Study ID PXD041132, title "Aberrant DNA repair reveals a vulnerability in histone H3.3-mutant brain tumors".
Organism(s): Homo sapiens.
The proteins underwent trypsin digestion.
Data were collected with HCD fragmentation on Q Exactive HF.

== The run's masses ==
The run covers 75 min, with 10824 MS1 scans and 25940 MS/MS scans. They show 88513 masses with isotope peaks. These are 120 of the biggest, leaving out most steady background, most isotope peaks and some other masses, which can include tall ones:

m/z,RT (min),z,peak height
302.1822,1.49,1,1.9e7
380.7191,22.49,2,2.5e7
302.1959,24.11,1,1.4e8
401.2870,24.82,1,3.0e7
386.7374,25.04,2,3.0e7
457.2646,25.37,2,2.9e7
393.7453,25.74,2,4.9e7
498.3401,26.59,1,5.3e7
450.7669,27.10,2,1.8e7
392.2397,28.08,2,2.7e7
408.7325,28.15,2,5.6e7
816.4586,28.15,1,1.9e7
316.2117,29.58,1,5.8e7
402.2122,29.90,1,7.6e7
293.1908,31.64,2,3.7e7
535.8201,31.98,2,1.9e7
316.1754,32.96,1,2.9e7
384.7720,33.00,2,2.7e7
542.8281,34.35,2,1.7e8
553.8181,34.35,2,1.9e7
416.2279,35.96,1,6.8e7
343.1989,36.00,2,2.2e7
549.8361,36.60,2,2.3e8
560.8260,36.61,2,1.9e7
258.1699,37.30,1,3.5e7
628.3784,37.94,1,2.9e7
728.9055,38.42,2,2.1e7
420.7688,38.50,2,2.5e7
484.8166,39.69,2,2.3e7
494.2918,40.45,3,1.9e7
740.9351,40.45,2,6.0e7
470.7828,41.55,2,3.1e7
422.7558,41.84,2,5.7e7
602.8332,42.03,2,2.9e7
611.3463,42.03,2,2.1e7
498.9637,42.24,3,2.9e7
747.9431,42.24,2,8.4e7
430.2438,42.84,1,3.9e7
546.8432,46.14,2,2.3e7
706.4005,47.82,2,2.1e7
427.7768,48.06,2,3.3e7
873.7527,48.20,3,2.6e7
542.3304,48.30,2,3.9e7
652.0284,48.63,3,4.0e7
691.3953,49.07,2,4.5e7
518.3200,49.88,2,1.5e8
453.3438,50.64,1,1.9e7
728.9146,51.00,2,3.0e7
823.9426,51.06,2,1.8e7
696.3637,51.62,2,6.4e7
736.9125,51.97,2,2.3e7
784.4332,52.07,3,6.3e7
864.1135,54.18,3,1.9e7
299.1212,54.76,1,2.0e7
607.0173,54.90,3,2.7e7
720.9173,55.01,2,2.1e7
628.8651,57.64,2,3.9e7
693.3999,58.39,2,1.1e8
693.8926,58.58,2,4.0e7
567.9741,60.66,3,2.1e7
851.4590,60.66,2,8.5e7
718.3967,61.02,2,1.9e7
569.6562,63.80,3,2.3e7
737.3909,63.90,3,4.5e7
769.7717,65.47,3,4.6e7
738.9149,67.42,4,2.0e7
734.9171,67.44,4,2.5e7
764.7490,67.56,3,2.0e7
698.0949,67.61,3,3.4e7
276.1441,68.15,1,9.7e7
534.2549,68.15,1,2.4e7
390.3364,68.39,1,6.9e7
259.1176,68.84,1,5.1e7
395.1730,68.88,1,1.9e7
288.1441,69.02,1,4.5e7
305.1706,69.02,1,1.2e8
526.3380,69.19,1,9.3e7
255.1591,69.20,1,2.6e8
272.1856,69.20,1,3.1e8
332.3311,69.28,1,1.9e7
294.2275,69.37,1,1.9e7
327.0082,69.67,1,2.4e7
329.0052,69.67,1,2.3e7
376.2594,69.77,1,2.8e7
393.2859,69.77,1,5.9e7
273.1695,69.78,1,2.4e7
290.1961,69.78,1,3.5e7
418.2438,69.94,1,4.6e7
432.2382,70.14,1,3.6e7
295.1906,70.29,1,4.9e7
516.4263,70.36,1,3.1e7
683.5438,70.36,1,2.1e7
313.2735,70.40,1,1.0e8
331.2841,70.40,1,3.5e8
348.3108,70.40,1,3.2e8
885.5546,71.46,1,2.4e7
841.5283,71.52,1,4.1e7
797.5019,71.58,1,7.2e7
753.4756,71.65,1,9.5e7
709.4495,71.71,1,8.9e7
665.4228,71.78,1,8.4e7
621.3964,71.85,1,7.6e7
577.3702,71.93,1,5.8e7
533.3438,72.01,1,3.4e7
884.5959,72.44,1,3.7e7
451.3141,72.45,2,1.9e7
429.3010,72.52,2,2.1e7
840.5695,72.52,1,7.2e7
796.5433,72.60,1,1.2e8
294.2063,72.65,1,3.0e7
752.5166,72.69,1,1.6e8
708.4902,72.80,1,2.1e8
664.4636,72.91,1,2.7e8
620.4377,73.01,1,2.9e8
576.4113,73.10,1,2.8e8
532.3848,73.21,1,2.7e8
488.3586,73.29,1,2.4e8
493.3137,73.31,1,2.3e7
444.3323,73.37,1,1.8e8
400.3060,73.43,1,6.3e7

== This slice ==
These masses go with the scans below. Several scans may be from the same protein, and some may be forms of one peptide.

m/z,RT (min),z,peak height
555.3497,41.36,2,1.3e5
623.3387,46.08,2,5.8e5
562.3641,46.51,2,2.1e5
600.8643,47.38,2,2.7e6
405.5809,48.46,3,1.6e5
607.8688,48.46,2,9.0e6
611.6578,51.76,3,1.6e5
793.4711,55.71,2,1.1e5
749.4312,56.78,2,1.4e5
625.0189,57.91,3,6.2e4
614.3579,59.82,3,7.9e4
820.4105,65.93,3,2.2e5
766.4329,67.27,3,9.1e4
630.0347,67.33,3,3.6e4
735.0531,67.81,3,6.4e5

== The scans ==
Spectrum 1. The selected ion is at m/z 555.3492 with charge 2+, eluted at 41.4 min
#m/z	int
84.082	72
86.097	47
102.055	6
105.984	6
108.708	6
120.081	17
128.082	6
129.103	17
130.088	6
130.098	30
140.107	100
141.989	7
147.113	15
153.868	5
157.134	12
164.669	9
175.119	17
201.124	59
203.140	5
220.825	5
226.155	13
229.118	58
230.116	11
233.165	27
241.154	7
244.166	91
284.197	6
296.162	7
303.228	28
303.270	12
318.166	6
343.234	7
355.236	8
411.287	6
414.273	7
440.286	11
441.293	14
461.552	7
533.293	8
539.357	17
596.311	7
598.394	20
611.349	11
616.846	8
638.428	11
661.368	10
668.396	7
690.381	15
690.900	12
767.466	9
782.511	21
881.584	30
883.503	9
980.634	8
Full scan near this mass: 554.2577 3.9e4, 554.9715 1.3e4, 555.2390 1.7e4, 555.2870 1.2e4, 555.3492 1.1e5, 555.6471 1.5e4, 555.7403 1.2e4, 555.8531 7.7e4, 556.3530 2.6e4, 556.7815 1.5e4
Top hit: VEVK[Propionyl]K[Propionyl]AVPK (0.90)
Source protein: Heterogeneous nuclear ribonucleoprotein A0 (HNRNPA0, Q13151)
Peak labels:
147.113 → y1
244.166 → y2
343.234 → y3
414.273 → y4
598.394 → y5
782.511 → y6
881.584 → y7
441.293 → y7^2
229.118 → b2
767.466 → b6
129.103 → y1-18
130.088 → y1-17
226.155 → y2-18
201.124 → a2
355.236 → internal-K[Propionyl]AV
440.286 → internal-K[Propionyl]K[Propionyl]A
539.357 → internal-VK[Propionyl]K[Propionyl]A
84.082 → K-17 immonium
102.055 → E immonium

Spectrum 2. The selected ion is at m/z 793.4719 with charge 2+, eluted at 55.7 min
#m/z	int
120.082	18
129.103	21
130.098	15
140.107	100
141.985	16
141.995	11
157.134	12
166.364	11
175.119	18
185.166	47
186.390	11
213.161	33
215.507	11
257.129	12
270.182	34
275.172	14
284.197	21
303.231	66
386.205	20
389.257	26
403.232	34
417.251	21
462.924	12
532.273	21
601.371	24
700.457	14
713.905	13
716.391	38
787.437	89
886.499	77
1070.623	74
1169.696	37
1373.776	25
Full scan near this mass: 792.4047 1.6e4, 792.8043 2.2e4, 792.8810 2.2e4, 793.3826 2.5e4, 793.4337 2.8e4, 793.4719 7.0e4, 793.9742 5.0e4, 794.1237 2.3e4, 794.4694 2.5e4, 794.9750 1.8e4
Top hit: VLGFVK[Propionyl]VAK[Propionyl]EQGAK (0.90)
Source protein: 4-trimethylaminobutyraldehyde dehydrogenase (ALDH9A1, P49189)
Peak labels:
275.172 → y3
403.232 → y4
532.273 → y5
716.391 → y6
787.437 → y7
886.499 → y8
1070.623 → y9
1169.696 → y10
1373.776 → y12
213.161 → b2
270.182 → b3
417.251 → b4
129.103 → y1-18
386.205 → y4-17
185.166 → a2
389.257 → a4
284.197 → internal-VK[Propionyl]
120.082 → F immonium

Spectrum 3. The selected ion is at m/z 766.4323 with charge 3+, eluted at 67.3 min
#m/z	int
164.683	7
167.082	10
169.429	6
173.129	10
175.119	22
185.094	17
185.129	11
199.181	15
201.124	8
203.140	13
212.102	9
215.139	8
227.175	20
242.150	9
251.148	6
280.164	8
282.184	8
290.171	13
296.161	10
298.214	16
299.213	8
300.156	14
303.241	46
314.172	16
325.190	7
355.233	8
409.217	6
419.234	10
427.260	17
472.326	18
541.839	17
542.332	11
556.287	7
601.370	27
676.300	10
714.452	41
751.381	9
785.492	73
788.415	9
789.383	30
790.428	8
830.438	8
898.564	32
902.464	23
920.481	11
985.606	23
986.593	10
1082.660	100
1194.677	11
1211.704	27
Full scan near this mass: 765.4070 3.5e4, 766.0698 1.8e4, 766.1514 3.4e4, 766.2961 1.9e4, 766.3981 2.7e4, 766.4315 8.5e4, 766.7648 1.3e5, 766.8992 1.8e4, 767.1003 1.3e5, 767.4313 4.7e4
Top hit: IADFQDVLK[Propionyl]EPSIALEK[Propionyl]LR (0.90)
Source protein: TBC1 domain family member 13 (TBC1D13, Q9NVG8)
Peak labels:
175.119 → y1
472.326 → y3
601.370 → y4
714.452 → y5
785.492 → y6
985.606 → y8
1082.660 → y9
541.839 → y9^2
1211.704 → y10
185.129 → b2
300.156 → b3
789.383 → b7
902.464 → b8
1194.677 → y10-17
167.082 → internal-PS-18
173.129 → internal-SI-28
185.094 → internal-PS
201.124 → internal-SI
296.161 → internal-K[Propionyl]E-18
298.214 → internal-LK[Propionyl]
314.172 → internal-K[Propionyl]E
427.260 → internal-LK[Propionyl]E

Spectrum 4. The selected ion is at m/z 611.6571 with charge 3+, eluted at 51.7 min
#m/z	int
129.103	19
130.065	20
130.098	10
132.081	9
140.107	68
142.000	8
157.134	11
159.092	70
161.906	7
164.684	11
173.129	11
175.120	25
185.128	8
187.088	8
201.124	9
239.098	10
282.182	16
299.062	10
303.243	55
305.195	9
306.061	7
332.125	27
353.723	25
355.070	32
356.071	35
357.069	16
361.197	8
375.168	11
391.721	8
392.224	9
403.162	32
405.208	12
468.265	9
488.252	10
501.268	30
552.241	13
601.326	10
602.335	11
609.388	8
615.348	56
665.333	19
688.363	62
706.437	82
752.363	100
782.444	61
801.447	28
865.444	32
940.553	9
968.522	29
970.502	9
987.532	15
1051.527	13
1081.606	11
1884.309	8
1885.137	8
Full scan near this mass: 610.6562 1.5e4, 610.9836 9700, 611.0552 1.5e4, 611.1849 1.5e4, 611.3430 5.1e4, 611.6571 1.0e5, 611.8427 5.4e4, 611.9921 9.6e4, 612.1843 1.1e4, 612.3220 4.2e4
Top hit: KGTDVPK[Propionyl]WISIM[Oxidation]TER (0.90)
Source protein: Annexin A2 (ANXA2, P07355) (or a close relative)
Peak labels:
175.120 → y1
405.208 → y3
552.241 → y4
665.333 → y5
752.363 → y6
865.444 → y7
1051.527 → y8
501.268 → b5
782.444 → b7
391.721 → b7^2
968.522 → b8
1081.606 → b9
688.363 → y6-64
801.447 → y7-64
987.532 → y8-64
159.092 → W immonium

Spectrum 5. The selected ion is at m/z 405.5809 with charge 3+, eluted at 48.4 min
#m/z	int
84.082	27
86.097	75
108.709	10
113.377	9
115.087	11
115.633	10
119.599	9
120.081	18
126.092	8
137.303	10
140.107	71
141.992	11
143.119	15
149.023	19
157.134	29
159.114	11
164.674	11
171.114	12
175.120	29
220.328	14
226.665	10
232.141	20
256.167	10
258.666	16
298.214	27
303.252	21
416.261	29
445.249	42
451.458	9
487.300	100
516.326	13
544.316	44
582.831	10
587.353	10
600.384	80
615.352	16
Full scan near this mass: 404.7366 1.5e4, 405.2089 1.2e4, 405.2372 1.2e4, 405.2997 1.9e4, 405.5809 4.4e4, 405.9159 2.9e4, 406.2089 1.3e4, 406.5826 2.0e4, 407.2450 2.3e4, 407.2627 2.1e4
Top hit: K[Propionyl]LM[Oxidation]VALAK[Propionyl]GR (0.85) / [Propionyl]-KLM[Oxidation]VALAK[Propionyl]GR (0.05)
Source protein: Annexin A2 (ANXA2, P07355) (or a close relative)
Peak labels under the best match:
175.120 → y1
232.141 → y2
416.261 → y3
487.300 → y4
600.384 → y5
298.214 → b2
445.249 → b3
544.316 → b4
615.352 → b5
157.134 → a1
516.326 → a4
143.119 → internal-VA-28
171.114 → internal-VA
256.167 → internal-AK[Propionyl]
86.097 → L/I immonium

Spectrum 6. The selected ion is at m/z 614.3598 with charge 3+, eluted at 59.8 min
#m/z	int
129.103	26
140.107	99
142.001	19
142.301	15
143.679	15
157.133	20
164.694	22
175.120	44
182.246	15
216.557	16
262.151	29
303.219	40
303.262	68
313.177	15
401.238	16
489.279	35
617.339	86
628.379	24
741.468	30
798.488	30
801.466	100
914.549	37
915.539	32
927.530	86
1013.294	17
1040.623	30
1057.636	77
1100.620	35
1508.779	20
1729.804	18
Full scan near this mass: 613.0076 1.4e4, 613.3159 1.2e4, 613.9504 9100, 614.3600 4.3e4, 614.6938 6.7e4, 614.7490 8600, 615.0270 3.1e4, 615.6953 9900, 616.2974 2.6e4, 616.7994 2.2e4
Top hit: RLGLSTLGELK[Propionyl]QNLSR (0.90)
Source protein: Tumor protein D54 (TPD52L2, O43399)
Peak labels:
175.120 → y1
262.151 → y2
489.279 → y4
617.339 → y5
801.466 → y6
401.238 → y6^2
914.549 → y7
1100.620 → y9
628.379 → b6
741.468 → b7
798.488 → b8
927.530 → b9
1040.623 → b10

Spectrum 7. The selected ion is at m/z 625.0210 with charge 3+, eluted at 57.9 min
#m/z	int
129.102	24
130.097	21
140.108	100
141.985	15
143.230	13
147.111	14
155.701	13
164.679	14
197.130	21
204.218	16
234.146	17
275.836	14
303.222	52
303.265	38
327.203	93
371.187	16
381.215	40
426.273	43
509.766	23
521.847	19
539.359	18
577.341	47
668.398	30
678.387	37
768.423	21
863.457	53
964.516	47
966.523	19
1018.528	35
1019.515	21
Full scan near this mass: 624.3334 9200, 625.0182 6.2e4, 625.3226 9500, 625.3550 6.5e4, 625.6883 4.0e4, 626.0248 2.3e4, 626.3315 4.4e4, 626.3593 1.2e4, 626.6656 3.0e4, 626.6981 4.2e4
Top hit: AAK[Propionyl]VLEQLTGQTPVFSK (0.90)
Source protein: Large ribosomal subunit protein uL5 (RPL11, P62913)
Peak labels:
147.111 → y1
234.146 → y2
381.215 → y3
577.341 → y5
678.387 → y6
863.457 → y8
964.516 → y9
327.203 → b3
426.273 → b4
539.359 → b5
668.398 → b6
129.102 → y1-18
197.130 → internal-PV

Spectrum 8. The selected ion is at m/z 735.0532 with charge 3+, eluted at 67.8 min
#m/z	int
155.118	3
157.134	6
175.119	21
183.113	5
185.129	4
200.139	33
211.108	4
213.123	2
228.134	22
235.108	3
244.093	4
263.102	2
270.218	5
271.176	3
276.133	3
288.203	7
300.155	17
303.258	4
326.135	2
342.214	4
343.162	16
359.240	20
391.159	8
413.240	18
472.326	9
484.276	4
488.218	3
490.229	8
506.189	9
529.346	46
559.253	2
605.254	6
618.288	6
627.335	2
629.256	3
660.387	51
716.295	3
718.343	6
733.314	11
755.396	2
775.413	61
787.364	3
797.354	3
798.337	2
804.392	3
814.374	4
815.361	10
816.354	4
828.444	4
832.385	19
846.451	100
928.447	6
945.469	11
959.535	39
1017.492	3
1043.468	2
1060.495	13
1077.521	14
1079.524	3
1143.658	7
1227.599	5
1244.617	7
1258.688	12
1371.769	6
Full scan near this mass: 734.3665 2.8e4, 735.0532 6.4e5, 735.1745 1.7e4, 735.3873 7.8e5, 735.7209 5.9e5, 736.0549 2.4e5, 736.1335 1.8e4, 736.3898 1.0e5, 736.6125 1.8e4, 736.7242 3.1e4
Top hit: NLDFQDVLDK[Propionyl]LADMGIAIR (0.90)
Source protein: RNA-splicing ligase RtcB homolog (RTCB, Q9Y3I0)
Peak labels:
175.119 → y1
288.203 → y2
359.240 → y3
472.326 → y4
529.346 → y5
660.387 → y6
775.413 → y7
846.451 → y8
959.535 → y9
1143.658 → y10
1258.688 → y11
1371.769 → y12
228.134 → b2
343.162 → b3
490.229 → b4
618.288 → b5
733.314 → b6
832.385 → b7
945.469 → b8
1060.495 → b9
1244.617 → b10
271.176 → y2-17
342.214 → y3-17
828.444 → y8-18
211.108 → b2-17
326.135 → b3-17
716.295 → b6-17
814.374 → b7-18
815.361 → b7-17
928.447 → b8-17
1043.468 → b9-17
1227.599 → b10-17
200.139 → a2
804.392 → a7
157.134 → internal-LA-28
185.129 → internal-LA
235.108 → internal-DF-28
244.093 → internal-QD
263.102 → internal-DF
276.133 → internal-FQ
300.155 → internal-DK[Propionyl]
391.159 → internal-DFQ
413.240 → internal-LDK[Propionyl]
484.276 → internal-DK[Propionyl]LA
506.189 → internal-DFQD

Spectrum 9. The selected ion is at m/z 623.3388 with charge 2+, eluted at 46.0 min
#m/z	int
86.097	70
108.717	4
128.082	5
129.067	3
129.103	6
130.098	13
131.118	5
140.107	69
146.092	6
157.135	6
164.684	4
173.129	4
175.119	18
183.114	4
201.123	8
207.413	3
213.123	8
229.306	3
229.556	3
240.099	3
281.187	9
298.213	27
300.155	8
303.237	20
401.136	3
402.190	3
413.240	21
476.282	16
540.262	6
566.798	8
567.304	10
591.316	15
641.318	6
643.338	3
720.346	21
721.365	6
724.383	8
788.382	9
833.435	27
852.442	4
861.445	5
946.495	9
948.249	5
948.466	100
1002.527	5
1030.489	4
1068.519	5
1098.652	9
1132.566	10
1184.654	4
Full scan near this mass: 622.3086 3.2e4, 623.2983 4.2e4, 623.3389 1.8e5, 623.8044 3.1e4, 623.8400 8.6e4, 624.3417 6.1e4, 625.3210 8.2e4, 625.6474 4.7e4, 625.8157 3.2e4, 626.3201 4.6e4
Top hit: LK[Propionyl]DLEDSTLR (0.90)
Source protein: Isoform 4 of Inhibitor of nuclear factor kappa-B kinase-interacting protein (IKBIP, Q70UQ0-4)
Peak labels:
175.119 → y1
476.282 → y4
591.316 → y5
720.346 → y6
833.435 → y7
948.466 → y8
566.798 → y9^2
298.213 → b2
413.240 → b3
281.187 → b2-17
300.155 → internal-K[Propionyl]D
86.097 → L/I immonium
567.304 → y9^2 isotope

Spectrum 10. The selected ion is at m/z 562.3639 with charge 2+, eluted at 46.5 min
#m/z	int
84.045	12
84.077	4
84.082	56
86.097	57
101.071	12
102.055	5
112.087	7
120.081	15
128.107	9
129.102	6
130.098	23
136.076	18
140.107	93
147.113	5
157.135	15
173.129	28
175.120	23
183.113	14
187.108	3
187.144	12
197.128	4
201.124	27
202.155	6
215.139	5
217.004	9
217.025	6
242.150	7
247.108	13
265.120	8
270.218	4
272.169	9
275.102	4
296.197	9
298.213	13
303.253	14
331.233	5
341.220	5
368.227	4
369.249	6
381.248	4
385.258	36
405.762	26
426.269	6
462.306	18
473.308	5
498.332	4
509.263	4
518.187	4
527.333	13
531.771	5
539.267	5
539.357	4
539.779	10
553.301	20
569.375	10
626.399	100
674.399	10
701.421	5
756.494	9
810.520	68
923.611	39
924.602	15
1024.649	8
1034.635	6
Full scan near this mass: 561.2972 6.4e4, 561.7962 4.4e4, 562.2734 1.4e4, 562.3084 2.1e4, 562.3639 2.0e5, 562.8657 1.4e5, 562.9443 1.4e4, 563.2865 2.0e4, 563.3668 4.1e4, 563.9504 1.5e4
Top hit: VTLK[Propionyl]GK[Propionyl]PIR (0.90)
Source protein: LINE-1 retrotransposable element ORF1 protein (L1RE1, Q9UN81)
Peak labels:
175.120 → y1
385.258 → y3
569.375 → y4
626.399 → y5
810.520 → y6
405.762 → y6^2
923.611 → y7
462.306 → y7^2
1024.649 → y8
201.124 → b2
498.332 → b4
368.227 → y3-17
183.113 → b2-18
296.197 → b3-18
173.129 → a2
187.144 → internal-TL-28
197.128 → internal-TL-18
215.139 → internal-TL
242.150 → internal-K[Propionyl]G
270.218 → internal-LK[Propionyl]-28
298.213 → internal-LK[Propionyl]
426.269 → internal-K[Propionyl]GK[Propionyl]
539.357 → internal-LK[Propionyl]GK[Propionyl]
86.097 → L/I immonium
112.087 → R-17 immonium

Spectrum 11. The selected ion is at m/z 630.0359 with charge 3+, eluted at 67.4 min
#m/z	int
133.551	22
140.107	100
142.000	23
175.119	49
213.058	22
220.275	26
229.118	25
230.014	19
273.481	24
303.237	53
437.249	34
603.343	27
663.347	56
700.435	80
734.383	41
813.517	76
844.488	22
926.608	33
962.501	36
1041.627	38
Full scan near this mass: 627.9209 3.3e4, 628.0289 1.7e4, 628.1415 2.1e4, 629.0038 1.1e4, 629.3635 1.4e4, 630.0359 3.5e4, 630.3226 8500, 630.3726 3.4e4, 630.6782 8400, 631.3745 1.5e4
Top hit: HLVSPEALDLLDK[Propionyl]LLR (0.90)
Source protein: Casein kinase II subunit alpha' (CSNK2A2, P19784)
Peak labels:
175.119 → y1
700.435 → y5
813.517 → y6
926.608 → y7
1041.627 → y8
437.249 → b4
663.347 → b6
734.383 → b7
962.501 → b9
229.118 → internal-LD

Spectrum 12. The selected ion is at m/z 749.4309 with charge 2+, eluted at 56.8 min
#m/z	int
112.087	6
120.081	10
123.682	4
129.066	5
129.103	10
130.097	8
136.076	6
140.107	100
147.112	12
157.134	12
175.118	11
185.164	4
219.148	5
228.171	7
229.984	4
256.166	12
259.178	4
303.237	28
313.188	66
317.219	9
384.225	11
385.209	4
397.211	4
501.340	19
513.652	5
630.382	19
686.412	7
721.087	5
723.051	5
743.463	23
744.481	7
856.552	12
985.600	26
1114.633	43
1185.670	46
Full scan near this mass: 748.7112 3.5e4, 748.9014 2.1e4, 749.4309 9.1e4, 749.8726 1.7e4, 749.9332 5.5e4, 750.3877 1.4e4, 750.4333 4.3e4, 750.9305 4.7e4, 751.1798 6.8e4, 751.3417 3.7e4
Top hit: GAK[Propionyl]AEEILEK[Propionyl]GLK (0.90)
Source protein: Large ribosomal subunit protein uL5 (RPL11, P62913)
Peak labels:
147.112 → y1
317.219 → y3
501.340 → y4
630.382 → y5
743.463 → y6
856.552 → y7
985.600 → y8
1114.633 → y9
1185.670 → y10
129.066 → b2
313.188 → b3
384.225 → b4
129.103 → y1-18
228.171 → internal-AK[Propionyl]-28
256.166 → internal-AK[Propionyl]
385.209 → internal-K[Propionyl]AE

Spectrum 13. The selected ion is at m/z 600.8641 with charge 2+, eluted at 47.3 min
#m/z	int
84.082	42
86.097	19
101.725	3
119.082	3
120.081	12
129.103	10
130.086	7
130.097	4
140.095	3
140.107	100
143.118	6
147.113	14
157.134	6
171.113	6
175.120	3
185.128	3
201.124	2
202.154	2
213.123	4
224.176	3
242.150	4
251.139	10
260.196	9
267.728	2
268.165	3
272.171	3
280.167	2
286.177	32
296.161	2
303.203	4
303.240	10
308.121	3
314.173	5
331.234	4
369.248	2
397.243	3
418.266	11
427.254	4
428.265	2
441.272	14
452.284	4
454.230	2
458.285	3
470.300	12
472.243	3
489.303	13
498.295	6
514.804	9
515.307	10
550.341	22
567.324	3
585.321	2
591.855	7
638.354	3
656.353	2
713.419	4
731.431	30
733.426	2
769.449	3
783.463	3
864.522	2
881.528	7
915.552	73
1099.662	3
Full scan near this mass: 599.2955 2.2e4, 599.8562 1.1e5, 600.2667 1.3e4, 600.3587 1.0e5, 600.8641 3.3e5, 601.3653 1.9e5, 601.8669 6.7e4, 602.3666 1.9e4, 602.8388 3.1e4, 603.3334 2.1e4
Top hit: TK[Propionyl]K[Propionyl]ELASALK (0.90)
Source protein: Annexin A2 (ANXA2, P07355) (or a close relative)
Peak labels:
147.113 → y1
260.196 → y2
331.234 → y3
418.266 → y4
489.303 → y5
731.431 → y7
915.552 → y8
458.285 → y8^2
550.341 → y9^2
286.177 → b2
470.300 → b3
783.463 → b6
129.103 → y1-18
130.086 → y1-17
713.419 → y7-18
268.165 → b2-18
452.284 → b3-18
591.855 → prec-18^2
157.134 → internal-LA-28
185.128 → internal-LA
296.161 → internal-K[Propionyl]E-18
314.173 → internal-K[Propionyl]E
369.248 → internal-K[Propionyl]K[Propionyl]
427.254 → internal-K[Propionyl]EL
498.295 → internal-K[Propionyl]K[Propionyl]E
84.082 → K-17 immonium
86.097 → L/I immonium

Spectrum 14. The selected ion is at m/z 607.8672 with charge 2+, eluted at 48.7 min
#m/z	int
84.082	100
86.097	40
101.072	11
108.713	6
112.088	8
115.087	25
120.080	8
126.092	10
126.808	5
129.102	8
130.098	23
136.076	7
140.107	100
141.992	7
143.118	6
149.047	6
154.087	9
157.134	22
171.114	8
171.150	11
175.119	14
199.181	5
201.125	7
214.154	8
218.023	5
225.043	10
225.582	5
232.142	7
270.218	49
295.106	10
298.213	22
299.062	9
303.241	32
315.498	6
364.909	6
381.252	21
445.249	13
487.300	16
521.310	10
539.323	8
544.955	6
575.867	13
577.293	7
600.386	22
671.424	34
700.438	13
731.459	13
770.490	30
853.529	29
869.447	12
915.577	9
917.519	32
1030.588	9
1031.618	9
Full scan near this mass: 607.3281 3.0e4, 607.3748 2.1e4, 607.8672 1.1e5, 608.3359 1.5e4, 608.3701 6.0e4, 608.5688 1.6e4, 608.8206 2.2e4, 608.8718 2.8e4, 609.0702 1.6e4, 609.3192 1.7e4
Same neutral mass as scan 5, at another charge and at about the same time. Shared peaks include that scan's b2, b3, y1, y2, y4 and y5.
Top hit: K[Propionyl]LM[Oxidation]VALAK[Propionyl]GR (0.85)
Source protein: Annexin A2 (ANXA2, P07355) (or a close relative)
Peak labels:
175.119 → y1
232.142 → y2
487.300 → y4
600.386 → y5
671.424 → y6
770.490 → y7
917.519 → y8
298.213 → b2
445.249 → b3
853.529 → y8-64
381.252 → b3-64
157.134 → a1
270.218 → a2
575.867 → prec-64^2
86.097 → L/I immonium
112.088 → R-17 immonium

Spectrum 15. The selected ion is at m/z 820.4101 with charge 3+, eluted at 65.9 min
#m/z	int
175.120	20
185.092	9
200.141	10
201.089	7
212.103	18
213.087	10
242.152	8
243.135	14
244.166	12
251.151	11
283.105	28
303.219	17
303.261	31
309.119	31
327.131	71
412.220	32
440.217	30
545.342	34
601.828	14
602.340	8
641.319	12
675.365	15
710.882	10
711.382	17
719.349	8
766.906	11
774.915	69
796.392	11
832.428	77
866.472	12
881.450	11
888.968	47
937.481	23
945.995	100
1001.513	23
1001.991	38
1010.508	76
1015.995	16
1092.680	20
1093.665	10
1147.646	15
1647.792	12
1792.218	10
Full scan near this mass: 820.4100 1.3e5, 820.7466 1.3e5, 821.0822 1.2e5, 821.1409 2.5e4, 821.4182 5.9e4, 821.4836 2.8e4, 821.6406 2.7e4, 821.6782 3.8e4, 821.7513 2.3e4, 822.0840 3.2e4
Top hit: [Gln->pyro-Glu]-QTNLENLDQAFSVAERDLGVTR (0.99)
Source protein: Plectin (PLEC, Q15149)
Peak labels:
175.120 → y1
545.342 → y5
601.828 → y11^2
675.365 → y12^2
710.882 → y13^2
774.915 → y14^2
832.428 → y15^2
888.968 → y16^2
945.995 → y17^2
1010.508 → y18^2
213.087 → b2
327.131 → b3
440.217 → b4
796.392 → b7
937.481 → y17-17^2
1001.513 → y18-18^2
1001.991 → y18-17^2
309.119 → b3-18
185.092 → a2
412.220 → a4
201.089 → internal-AE
243.135 → internal-LE
711.382 → y13^2 isotope

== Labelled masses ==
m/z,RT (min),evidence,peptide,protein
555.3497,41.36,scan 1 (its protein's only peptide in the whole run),VEVK[Propionyl]K[Propionyl]AVPK,HNRNPA0 (rests on one peptide)
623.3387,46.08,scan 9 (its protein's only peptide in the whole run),LK[Propionyl]DLEDSTLR,IKBIP (rests on one peptide)
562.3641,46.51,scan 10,VTLK[Propionyl]GK[Propionyl]PIR,L1RE1
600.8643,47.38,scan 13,TK[Propionyl]K[Propionyl]ELASALK,ANXA2 (or a close relative)
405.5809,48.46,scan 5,K[Propionyl]LM[Oxidation]VALAK[Propionyl]GR (site uncertain),ANXA2 (or a close relative)
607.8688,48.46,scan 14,K[Propionyl]LM[Oxidation]VALAK[Propionyl]GR,ANXA2 (or a close relative)
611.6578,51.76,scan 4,KGTDVPK[Propionyl]WISIM[Oxidation]TER,ANXA2 (or a close relative)
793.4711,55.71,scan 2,VLGFVK[Propionyl]VAK[Propionyl]EQGAK,ALDH9A1
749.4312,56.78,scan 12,GAK[Propionyl]AEEILEK[Propionyl]GLK,RPL11
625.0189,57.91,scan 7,AAK[Propionyl]VLEQLTGQTPVFSK,RPL11
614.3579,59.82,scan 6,RLGLSTLGELK[Propionyl]QNLSR,TPD52L2
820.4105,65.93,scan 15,[Gln->pyro-Glu]-QTNLENLDQAFSVAERDLGVTR,PLEC
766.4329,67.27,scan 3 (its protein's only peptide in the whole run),IADFQDVLK[Propionyl]EPSIALEK[Propionyl]LR,TBC1D13 (rests on one peptide)
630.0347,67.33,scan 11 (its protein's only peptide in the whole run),HLVSPEALDLLDK[Propionyl]LLR,CSNK2A2 (rests on one peptide)
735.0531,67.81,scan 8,NLDFQDVLDK[Propionyl]LADMGIAIR,RTCB

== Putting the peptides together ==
- Scans 4, 5, 13 and 14: 3 peptides of Annexin A2 (ANXA2, P07355). These scans cover residues 79-88, 169-178 and 206-220 of its 339 residues. Each could also come from a close relative.
- Scans 7 and 12: 2 peptides of Large ribosomal subunit protein uL5 (RPL11, P62913). These scans cover residues 36-52 and 76-88 of its 178 residues.